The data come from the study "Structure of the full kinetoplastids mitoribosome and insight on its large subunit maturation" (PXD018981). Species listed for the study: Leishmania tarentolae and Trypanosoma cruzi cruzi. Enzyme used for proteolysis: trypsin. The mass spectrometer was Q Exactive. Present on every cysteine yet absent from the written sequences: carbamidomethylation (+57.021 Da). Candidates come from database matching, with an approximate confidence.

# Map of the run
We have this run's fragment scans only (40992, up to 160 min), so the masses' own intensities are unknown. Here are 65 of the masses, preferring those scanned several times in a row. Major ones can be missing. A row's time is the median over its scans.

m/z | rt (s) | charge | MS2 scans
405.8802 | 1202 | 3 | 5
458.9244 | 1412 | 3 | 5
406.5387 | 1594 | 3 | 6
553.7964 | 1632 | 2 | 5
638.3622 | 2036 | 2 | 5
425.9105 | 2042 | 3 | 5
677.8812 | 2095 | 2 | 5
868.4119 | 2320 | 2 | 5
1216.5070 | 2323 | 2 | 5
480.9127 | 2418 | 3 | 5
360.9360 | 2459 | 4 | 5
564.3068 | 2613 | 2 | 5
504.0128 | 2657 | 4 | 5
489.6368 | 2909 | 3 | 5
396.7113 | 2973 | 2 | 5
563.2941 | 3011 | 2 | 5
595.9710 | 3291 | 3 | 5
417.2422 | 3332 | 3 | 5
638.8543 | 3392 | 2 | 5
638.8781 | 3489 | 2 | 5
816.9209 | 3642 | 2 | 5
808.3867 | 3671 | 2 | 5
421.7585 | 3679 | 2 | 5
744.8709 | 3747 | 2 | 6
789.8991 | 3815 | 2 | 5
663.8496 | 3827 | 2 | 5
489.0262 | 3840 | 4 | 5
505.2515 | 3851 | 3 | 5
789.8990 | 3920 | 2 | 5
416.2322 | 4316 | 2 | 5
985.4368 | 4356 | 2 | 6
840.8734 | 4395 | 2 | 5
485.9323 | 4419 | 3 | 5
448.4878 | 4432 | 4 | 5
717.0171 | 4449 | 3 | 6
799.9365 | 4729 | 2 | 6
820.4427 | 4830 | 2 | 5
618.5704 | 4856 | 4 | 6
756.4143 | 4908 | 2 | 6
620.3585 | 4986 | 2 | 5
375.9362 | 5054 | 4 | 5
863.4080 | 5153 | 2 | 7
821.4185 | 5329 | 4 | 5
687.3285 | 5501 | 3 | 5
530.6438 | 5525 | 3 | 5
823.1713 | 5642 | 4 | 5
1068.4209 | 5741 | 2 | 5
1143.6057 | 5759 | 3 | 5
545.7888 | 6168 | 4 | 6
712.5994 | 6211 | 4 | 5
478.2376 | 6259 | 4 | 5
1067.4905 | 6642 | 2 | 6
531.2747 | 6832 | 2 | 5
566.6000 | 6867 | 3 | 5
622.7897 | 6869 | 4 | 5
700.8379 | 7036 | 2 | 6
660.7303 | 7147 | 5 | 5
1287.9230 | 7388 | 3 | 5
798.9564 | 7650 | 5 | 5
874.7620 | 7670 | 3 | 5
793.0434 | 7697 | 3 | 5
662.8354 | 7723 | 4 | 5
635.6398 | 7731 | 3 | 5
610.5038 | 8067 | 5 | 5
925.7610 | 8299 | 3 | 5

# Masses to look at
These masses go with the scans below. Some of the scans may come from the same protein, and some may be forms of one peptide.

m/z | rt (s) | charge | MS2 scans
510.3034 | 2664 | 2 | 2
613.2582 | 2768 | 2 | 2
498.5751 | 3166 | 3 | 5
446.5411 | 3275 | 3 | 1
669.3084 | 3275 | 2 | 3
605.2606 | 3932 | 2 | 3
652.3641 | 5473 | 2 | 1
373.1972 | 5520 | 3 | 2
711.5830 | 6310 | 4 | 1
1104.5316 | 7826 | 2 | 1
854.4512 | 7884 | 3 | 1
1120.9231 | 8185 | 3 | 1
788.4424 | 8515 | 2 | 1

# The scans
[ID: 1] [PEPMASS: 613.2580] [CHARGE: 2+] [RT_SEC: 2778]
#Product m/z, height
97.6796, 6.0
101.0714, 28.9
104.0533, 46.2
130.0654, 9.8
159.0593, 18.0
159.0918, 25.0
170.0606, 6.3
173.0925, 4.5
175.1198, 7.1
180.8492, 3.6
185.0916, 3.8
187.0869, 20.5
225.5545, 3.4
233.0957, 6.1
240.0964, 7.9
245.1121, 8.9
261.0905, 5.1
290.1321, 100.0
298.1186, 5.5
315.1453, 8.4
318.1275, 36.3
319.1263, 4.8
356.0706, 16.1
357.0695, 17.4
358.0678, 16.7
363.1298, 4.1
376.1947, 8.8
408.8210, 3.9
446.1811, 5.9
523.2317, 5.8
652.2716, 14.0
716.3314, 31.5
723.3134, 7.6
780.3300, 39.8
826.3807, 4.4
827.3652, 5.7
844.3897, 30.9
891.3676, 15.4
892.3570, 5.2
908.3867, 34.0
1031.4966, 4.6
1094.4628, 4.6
Sequences that fit: {"MWQGAEM[Oxidation]SNR": "firm, 99%"}
From: Small ribosomal subunit protein mS29 (LtaPh_1200400, A0A640KGW8)
Ion assignments: 101.0714 = imm Q, 104.0533 = imm M, 159.0918 = imm W, 175.1198 = y1, 290.1321 = a2, 315.1453 = internal WQ, 318.1275 = b2, 376.1947 = y3, 446.1811 = b3, 523.2317 = y4, 652.2716 = y5, 716.3314 = y7-CH4SO, 723.3134 = y6, 780.3300 = y7, 844.3897 = y8-CH4SO, 891.3676 = y8-NH3, 908.3867 = y8, 1094.4628 = y9

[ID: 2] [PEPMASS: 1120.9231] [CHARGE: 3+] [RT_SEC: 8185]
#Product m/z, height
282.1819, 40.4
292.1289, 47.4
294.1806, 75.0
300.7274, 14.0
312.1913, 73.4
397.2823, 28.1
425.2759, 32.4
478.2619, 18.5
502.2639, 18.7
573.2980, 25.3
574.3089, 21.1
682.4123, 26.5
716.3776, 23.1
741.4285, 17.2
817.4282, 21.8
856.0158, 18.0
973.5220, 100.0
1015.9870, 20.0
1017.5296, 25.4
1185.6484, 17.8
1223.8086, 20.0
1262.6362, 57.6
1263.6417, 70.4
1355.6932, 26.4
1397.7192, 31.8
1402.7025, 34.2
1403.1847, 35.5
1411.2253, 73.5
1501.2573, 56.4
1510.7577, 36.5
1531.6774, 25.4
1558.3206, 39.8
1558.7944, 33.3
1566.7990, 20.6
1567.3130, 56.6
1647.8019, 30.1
Sequences that fit: {"YGAPIAMLRPPDENLTSSATSLHTPSLPTLIP": "good, 90%"}
From: G domain-containing protein (LtaPh_3527800, A0A640KT56)
Ion assignments: 282.1819 = internal API, 292.1289 = b3, 294.1806 = internal LPT-H2O, 312.1913 = internal LPT, 425.2759 = y4-H2O, 478.2619 = b9-H2O^2, 502.2639 = b5, 573.2980 = b6, 817.4282 = b8, 973.5220 = b9, 1262.6362 = b24^2, 1263.6417 = y24-H2O^2, 1402.7025 = b27-NH3^2, 1411.2253 = b27^2, 1501.2573 = b29-H2O^2, 1558.3206 = b30-NH3^2, 1566.7990 = b30^2, 1567.3130 = b30^2 iso1

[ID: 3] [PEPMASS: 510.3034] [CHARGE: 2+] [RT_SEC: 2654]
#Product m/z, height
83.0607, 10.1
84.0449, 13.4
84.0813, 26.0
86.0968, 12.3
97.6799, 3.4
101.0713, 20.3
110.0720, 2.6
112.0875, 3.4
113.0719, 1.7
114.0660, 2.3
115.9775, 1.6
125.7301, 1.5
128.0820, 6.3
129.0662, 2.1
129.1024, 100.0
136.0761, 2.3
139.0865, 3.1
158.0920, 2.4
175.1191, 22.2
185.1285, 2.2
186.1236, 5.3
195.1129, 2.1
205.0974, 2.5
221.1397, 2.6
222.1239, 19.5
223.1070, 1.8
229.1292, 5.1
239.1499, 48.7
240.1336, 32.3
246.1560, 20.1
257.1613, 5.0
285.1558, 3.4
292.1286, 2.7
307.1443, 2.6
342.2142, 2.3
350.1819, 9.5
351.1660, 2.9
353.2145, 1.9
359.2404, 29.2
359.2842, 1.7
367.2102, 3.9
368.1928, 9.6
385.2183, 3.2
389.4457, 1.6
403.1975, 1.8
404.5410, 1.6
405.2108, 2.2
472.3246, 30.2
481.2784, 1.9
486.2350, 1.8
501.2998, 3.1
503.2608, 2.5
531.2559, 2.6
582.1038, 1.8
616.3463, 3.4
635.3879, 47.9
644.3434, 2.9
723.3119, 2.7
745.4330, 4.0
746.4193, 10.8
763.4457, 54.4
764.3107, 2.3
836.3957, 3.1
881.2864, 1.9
Sequences that fit: {"QKQYLLAR": "firm, 99%"}
From: Small ribosomal subunit protein mS29 (LtaPh_1200400, A0A640KGW8)
Ion assignments: 84.0449 = imm Q-NH3, 84.0813 = imm K-NH3, 86.0968 = imm L/I, 101.0713 = a1, 112.0875 = imm R-NH3, 136.0761 = imm Y, 158.0920 = y1-NH3, 175.1191 = y1, 185.1285 = internal LA, 229.1292 = y2-NH3, 239.1499 = b2-H2O, 240.1336 = b2-NH3, 246.1560 = y2, 257.1613 = b2, 292.1286 = internal QY, 342.2142 = y3-NH3, 359.2404 = y3, 367.2102 = b3-H2O, 368.1928 = b3-NH3, 385.2183 = b3, 405.2108 = internal QYL, 472.3246 = y4, 501.2998 = prec-H2O^2, 531.2559 = b4-NH3, 635.3879 = y5, 644.3434 = b5-NH3, 746.4193 = y6-NH3, 763.4457 = y6

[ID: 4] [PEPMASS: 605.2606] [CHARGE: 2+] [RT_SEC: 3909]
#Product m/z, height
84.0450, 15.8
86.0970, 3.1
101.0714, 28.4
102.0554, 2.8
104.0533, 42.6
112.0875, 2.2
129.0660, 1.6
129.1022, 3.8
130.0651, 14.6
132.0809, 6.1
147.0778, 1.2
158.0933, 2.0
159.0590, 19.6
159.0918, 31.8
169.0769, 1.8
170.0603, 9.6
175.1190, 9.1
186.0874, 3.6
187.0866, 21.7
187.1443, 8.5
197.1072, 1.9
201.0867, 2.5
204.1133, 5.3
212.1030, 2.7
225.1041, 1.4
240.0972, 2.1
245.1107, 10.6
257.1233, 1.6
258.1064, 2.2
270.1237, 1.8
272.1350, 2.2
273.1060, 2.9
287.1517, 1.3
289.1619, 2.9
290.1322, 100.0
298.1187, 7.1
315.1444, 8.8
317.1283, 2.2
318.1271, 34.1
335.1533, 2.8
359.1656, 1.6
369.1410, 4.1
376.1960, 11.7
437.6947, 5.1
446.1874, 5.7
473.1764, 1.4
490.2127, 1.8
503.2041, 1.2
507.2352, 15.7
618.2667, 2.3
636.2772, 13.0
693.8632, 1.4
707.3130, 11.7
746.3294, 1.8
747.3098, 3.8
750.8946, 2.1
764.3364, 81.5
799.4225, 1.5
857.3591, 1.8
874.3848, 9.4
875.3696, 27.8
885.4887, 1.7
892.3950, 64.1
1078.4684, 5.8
Relative to scan 1, the neutral mass is about 15.99 Da lighter. Recurring here: that scan's b2, b3, y1 and y3. Shifted by that mass: scan 1's y4 to 507.2352, y5 to 636.2772, y6 to 707.3130, y7 to 764.3364, y8 to 892.3950.
Sequences that fit: {"MWQGAEMSNR": "firm, 99%"}
From: Small ribosomal subunit protein mS29 (LtaPh_1200400, A0A640KGW8)
Ion assignments: 84.0450 = imm E-H2O, 101.0714 = imm Q, 102.0554 = imm E, 104.0533 = imm M, 112.0875 = imm R-NH3, 129.0660 = internal GA, 158.0933 = y1-NH3, 159.0918 = imm W, 175.1190 = y1, 186.0874 = internal QG, 201.0867 = internal AE, 240.0972 = internal GAE-H2O, 257.1233 = internal QGA, 258.1064 = internal GAE, 272.1350 = y2-NH3, 287.1517 = internal WQ-CO, 289.1619 = y2, 290.1322 = a2, 315.1444 = internal WQ, 318.1271 = b2, 359.1656 = y3-NH3, 376.1960 = y3, 437.6947 = y8-H2O^2, 446.1874 = b3, 490.2127 = y4-NH3, 503.2041 = b4, 507.2352 = y4, 618.2667 = y5-H2O, 636.2772 = y5, 707.3130 = y6, 746.3294 = y7-H2O, 747.3098 = y7-NH3, 764.3364 = y7, 874.3848 = y8-H2O, 875.3696 = y8-NH3, 892.3950 = y8, 1078.4684 = y9

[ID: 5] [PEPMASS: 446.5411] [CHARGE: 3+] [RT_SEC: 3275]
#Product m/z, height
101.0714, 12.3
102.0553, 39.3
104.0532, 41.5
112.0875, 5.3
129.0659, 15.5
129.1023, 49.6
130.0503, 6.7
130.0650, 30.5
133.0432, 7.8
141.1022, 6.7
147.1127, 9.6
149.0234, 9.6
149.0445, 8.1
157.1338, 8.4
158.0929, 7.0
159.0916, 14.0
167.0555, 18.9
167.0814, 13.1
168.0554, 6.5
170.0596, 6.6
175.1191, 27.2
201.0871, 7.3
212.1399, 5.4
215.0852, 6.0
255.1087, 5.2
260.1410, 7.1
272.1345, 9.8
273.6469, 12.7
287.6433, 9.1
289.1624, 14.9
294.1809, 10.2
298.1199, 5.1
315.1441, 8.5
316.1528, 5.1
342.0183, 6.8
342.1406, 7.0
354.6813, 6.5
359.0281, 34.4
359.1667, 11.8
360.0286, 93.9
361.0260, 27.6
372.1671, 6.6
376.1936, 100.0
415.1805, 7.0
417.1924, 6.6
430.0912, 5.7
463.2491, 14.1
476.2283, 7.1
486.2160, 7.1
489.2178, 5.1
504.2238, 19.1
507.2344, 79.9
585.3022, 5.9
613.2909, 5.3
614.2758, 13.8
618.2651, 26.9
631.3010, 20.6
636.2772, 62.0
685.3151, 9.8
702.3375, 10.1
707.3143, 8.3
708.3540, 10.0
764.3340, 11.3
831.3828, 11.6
Compared with scan 4, the neutral mass is about 128.09 Da heavier. Recurring here: scan 4's y1, y2, y3, y4, y5, y6 and y7. Moved by the same mass: that scan's b4 to 631.3010 (b5 here).
Sequences that fit: {"KMWQGAEMSNR": "firm, 99%"}
From: Small ribosomal subunit protein mS29 (LtaPh_1200400, A0A640KGW8)
Ion assignments: 101.0714 = imm Q, 102.0553 = imm E, 104.0532 = imm M, 112.0875 = imm R-NH3, 129.0659 = internal GA, 158.0929 = y1-NH3, 159.0916 = imm W, 175.1191 = y1, 201.0871 = internal AE, 260.1410 = b2, 272.1345 = y2-NH3, 287.6433 = b4^2, 289.1624 = y2, 315.1441 = internal WQ, 316.1528 = b5^2, 359.1667 = y3-NH3, 372.1671 = internal WQG, 376.1936 = y3, 489.2178 = y4-H2O, 507.2344 = y4, 613.2909 = b5-H2O, 614.2758 = b5-NH3, 618.2651 = y5-H2O, 631.3010 = b5, 636.2772 = y5, 685.3151 = b6-NH3, 702.3375 = b6, 707.3143 = y6, 764.3340 = y7, 831.3828 = b7

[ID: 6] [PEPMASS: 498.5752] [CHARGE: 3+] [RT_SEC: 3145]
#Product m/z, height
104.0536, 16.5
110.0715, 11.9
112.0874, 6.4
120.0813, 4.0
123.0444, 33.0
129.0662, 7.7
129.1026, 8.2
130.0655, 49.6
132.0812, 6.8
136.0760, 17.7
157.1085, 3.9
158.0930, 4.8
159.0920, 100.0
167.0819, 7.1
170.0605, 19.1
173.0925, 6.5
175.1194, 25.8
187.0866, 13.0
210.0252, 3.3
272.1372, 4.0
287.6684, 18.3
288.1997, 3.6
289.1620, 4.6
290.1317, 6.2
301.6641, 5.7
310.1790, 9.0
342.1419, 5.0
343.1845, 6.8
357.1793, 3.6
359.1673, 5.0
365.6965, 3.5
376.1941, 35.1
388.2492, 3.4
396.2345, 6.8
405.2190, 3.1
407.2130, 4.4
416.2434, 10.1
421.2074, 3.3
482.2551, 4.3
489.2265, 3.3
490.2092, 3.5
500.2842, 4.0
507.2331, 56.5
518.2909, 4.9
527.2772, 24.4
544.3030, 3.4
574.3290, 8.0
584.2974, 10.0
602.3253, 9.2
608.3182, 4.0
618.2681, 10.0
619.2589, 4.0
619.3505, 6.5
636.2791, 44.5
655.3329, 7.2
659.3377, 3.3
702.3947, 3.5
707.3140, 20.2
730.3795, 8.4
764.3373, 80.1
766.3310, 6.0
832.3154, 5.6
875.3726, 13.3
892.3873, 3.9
Against scan 5, the neutral mass is about 156.10 Da heavier. Recurring here: scan 5's y1, y2, y3, y4, y5, y6 and y7. Moved by the same mass, divided by the ion's charge: scan 5's b2 to 416.2434 (b3 here), b4^2 to 365.6965 (b5^2 here).
Sequences that fit: {"RKMWQGAEMSNR": "firm, 99%"}
From: Small ribosomal subunit protein mS29 (LtaPh_1200400, A0A640KGW8)
Ion assignments: 104.0536 = imm M, 112.0874 = imm R-NH3, 129.0662 = internal GA, 157.1085 = y1-H2O, 158.0930 = y1-NH3, 159.0920 = imm W, 175.1194 = y1, 272.1372 = y2-NH3, 289.1620 = y2, 301.6641 = b4^2, 357.1793 = b5-NH3^2, 359.1673 = y3-NH3, 365.6965 = b5^2, 376.1941 = y3, 388.2492 = a3, 416.2434 = b3, 421.2074 = b7-NH3^2, 489.2265 = y4-H2O, 490.2092 = y4-NH3, 507.2331 = y4, 574.3290 = a4, 602.3253 = b4, 618.2681 = y5-H2O, 619.2589 = y5-NH3, 636.2791 = y5, 707.3140 = y6, 730.3795 = b5, 764.3373 = y7, 875.3726 = y8-NH3, 892.3873 = y8

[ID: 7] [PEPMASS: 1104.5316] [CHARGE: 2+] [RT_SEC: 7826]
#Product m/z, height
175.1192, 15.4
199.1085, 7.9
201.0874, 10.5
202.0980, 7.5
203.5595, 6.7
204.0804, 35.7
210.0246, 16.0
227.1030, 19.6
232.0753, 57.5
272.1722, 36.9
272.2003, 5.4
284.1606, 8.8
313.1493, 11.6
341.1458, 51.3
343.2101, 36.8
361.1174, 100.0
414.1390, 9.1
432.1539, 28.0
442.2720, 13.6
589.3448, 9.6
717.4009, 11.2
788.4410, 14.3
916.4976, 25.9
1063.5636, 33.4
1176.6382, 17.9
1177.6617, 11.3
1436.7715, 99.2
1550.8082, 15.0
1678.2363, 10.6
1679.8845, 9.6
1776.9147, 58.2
Sequences that fit: {"CAEAPENPYLFQAQFVAPR": "firm, 99%"}
From: G domain-containing protein (LtaPh_3527800, A0A640KT56)
Ion assignments: 175.1192 = y1, 199.1085 = internal PE-CO, 201.0874 = internal AE, 204.0804 = a2, 227.1030 = internal PE, 232.0753 = b2, 272.1722 = y2, 341.1458 = internal PEN, 343.2101 = y3, 361.1174 = b3, 414.1390 = b4-H2O, 432.1539 = b4, 442.2720 = y4, 589.3448 = y5, 717.4009 = y6, 788.4410 = y7, 916.4976 = y8, 1063.5636 = y9, 1176.6382 = y10, 1436.7715 = y12, 1550.8082 = y13, 1776.9147 = y15

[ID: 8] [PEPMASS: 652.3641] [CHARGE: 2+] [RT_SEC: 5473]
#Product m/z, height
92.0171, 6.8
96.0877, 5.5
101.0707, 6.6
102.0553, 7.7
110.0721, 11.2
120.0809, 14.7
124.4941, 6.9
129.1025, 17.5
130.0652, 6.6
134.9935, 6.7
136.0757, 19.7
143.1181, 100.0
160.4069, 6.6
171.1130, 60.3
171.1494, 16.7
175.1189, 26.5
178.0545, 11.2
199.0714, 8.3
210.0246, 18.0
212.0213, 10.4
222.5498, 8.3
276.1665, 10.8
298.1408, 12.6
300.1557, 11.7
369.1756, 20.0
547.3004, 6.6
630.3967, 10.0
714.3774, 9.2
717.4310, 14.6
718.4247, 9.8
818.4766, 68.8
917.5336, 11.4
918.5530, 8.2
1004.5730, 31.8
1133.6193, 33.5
Sequences that fit: {"AVESVTSQLLTR": "firm, 99%"}
From: Small ribosomal subunit protein uS10 (LtaPh_2810900, A0A640KKL0)
Ion assignments: 101.0707 = imm Q, 102.0553 = imm E, 143.1181 = a2, 171.1130 = b2, 175.1189 = y1, 276.1665 = y2, 300.1557 = b3, 369.1756 = b4-H2O, 630.3967 = y5, 717.4310 = y6, 818.4766 = y7, 917.5336 = y8, 1004.5730 = y9, 1133.6193 = y10

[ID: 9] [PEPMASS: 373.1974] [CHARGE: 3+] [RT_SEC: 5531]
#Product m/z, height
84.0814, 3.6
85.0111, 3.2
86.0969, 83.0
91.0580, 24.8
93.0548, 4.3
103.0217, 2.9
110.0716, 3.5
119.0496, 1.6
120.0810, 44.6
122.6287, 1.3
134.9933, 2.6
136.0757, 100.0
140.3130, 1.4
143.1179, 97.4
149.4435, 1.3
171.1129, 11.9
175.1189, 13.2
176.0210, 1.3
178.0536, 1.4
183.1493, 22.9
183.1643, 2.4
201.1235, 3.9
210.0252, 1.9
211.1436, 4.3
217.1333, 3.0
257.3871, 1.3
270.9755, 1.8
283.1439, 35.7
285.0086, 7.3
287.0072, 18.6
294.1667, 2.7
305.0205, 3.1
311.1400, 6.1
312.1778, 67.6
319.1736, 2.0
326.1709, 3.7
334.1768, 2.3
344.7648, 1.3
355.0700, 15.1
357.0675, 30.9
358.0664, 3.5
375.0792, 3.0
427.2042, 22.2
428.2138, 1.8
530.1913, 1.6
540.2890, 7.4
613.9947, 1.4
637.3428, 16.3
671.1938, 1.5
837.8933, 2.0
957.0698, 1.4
Sequences that fit: not identified

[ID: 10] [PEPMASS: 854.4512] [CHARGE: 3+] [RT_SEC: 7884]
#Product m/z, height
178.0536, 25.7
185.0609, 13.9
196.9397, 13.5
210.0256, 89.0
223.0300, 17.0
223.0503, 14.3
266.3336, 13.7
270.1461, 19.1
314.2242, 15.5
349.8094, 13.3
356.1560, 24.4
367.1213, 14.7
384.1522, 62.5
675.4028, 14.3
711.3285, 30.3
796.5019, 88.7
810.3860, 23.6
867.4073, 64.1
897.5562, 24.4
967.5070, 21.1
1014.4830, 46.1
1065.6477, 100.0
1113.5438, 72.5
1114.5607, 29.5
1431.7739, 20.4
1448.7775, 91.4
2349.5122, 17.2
Sequences that fit: {"HVASAMNVGFVPDGNPATPLVALAGR": "good, 90%"}
From: G domain-containing protein (LtaPh_3527800, A0A640KT56)
Ion assignments: 270.1461 = internal PAT, 384.1522 = internal PDGN, 711.3285 = b7, 796.5019 = y8, 810.3860 = b8, 867.4073 = b9, 897.5562 = y9, 1014.4830 = b10, 1065.6477 = y11, 1113.5438 = b11, 1431.7739 = y15-NH3, 1448.7775 = y15

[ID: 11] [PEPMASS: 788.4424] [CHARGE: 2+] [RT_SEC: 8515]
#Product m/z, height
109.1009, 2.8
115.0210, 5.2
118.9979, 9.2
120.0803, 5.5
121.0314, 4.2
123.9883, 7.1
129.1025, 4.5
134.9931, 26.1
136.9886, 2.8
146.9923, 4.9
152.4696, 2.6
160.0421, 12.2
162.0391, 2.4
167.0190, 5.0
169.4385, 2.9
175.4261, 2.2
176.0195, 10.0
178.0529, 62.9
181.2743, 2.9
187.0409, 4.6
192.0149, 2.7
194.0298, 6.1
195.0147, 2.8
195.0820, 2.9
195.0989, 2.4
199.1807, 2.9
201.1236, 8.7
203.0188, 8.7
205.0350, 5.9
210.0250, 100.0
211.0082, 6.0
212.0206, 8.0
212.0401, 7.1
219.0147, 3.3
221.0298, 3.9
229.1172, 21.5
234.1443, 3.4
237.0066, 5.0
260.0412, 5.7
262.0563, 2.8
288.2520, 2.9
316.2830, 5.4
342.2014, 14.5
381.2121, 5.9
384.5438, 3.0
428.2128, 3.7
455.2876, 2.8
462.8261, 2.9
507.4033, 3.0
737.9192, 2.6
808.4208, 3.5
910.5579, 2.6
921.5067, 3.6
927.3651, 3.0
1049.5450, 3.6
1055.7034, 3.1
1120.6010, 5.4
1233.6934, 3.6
Sequences that fit: {"DLIIAQLADQIFSK isolated at M+1": "firm, 99%"}
From: G domain-containing protein (LtaPh_3527800, A0A640KT56)
Ion assignments: 120.0803 = imm F, 129.1025 = y1-H2O, 201.1236 = a2, 229.1172 = b2, 234.1443 = y2, 342.2014 = b3, 381.2121 = y3, 455.2876 = b4, 808.4208 = y7, 921.5067 = y8, 1049.5450 = y9, 1120.6010 = y10, 1233.6934 = y11

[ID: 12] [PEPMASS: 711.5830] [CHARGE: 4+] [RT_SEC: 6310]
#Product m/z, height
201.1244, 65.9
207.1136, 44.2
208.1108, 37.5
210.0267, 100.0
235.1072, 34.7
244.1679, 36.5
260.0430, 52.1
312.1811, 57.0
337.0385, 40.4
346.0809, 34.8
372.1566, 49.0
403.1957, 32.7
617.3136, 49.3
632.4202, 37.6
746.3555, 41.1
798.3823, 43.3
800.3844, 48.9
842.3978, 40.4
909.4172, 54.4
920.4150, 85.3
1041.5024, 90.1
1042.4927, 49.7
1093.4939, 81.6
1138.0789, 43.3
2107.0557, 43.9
Sequences that fit: no peptide assigned

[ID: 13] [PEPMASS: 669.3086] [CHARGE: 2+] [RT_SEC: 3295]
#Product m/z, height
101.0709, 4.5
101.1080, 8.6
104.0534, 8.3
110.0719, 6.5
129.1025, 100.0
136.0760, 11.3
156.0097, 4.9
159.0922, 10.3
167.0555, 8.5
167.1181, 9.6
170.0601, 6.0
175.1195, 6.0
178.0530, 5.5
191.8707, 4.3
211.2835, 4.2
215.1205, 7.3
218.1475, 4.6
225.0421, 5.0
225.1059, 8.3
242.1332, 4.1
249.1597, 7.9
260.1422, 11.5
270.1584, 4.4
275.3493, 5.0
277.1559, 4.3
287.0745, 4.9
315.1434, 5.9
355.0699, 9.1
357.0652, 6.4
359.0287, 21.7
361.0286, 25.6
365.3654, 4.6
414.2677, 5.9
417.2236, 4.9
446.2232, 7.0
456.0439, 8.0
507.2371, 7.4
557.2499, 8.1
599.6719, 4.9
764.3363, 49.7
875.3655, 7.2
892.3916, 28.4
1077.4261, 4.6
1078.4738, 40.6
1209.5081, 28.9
Same neutral mass as scan 5, at another charge and at about the same time. Recurring here: scan 5's b2, y1, y4 and y7.
Sequences that fit: {"KMWQGAEMSNR": "firm, 99%"}
From: Small ribosomal subunit protein mS29 (LtaPh_1200400, A0A640KGW8)
Ion assignments: 101.0709 = imm Q, 101.1080 = a1, 104.0534 = imm M, 159.0922 = imm W, 175.1195 = y1, 242.1332 = b2-H2O, 260.1422 = b2, 315.1434 = internal WQ, 446.2232 = b3, 507.2371 = y4, 557.2499 = b4-NH3, 764.3363 = y7, 875.3655 = y8-NH3, 892.3916 = y8, 1078.4738 = y9, 1209.5081 = y10

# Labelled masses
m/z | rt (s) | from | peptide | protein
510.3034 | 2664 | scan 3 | QKQYLLAR | Small ribosomal subunit protein mS29 (A0A640KGW8)
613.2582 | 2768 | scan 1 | MWQGAEM[Oxidation]SNR | Small ribosomal subunit protein mS29 (A0A640KGW8)
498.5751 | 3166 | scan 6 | RKMWQGAEMSNR | Small ribosomal subunit protein mS29 (A0A640KGW8)
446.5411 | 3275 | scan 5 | KMWQGAEMSNR | Small ribosomal subunit protein mS29 (A0A640KGW8)
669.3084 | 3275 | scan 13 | KMWQGAEMSNR | Small ribosomal subunit protein mS29 (A0A640KGW8)
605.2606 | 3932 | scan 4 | MWQGAEMSNR | Small ribosomal subunit protein mS29 (A0A640KGW8)
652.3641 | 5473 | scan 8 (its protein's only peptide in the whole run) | AVESVTSQLLTR | Small ribosomal subunit protein uS10 (A0A640KKL0) (rests on one peptide)
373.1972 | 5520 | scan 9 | unassigned | -
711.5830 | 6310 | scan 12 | unassigned | -
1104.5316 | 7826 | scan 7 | CAEAPENPYLFQAQFVAPR | G domain-containing protein (A0A640KT56)
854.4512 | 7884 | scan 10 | HVASAMNVGFVPDGNPATPLVALAGR | G domain-containing protein (A0A640KT56)
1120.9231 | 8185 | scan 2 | YGAPIAMLRPPDENLTSSATSLHTPSLPTLIP | G domain-containing protein (A0A640KT56)
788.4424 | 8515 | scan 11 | DLIIAQLADQIFSK isolated at M+1 | G domain-containing protein (A0A640KT56)

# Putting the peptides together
- Scans 1, 3, 4, 5, 6 and 13: 4 peptides of Small ribosomal subunit protein mS29 (LtaPh_1200400, A0A640KGW8). These scans cover residues 476-495 of its 500 residues.
- Scans 2, 7, 10 and 11: 4 peptides of G domain-containing protein (LtaPh_3527800, A0A640KT56). These scans cover residues 73-86, 90-115, 488-506 and 615-646 of its 646 residues.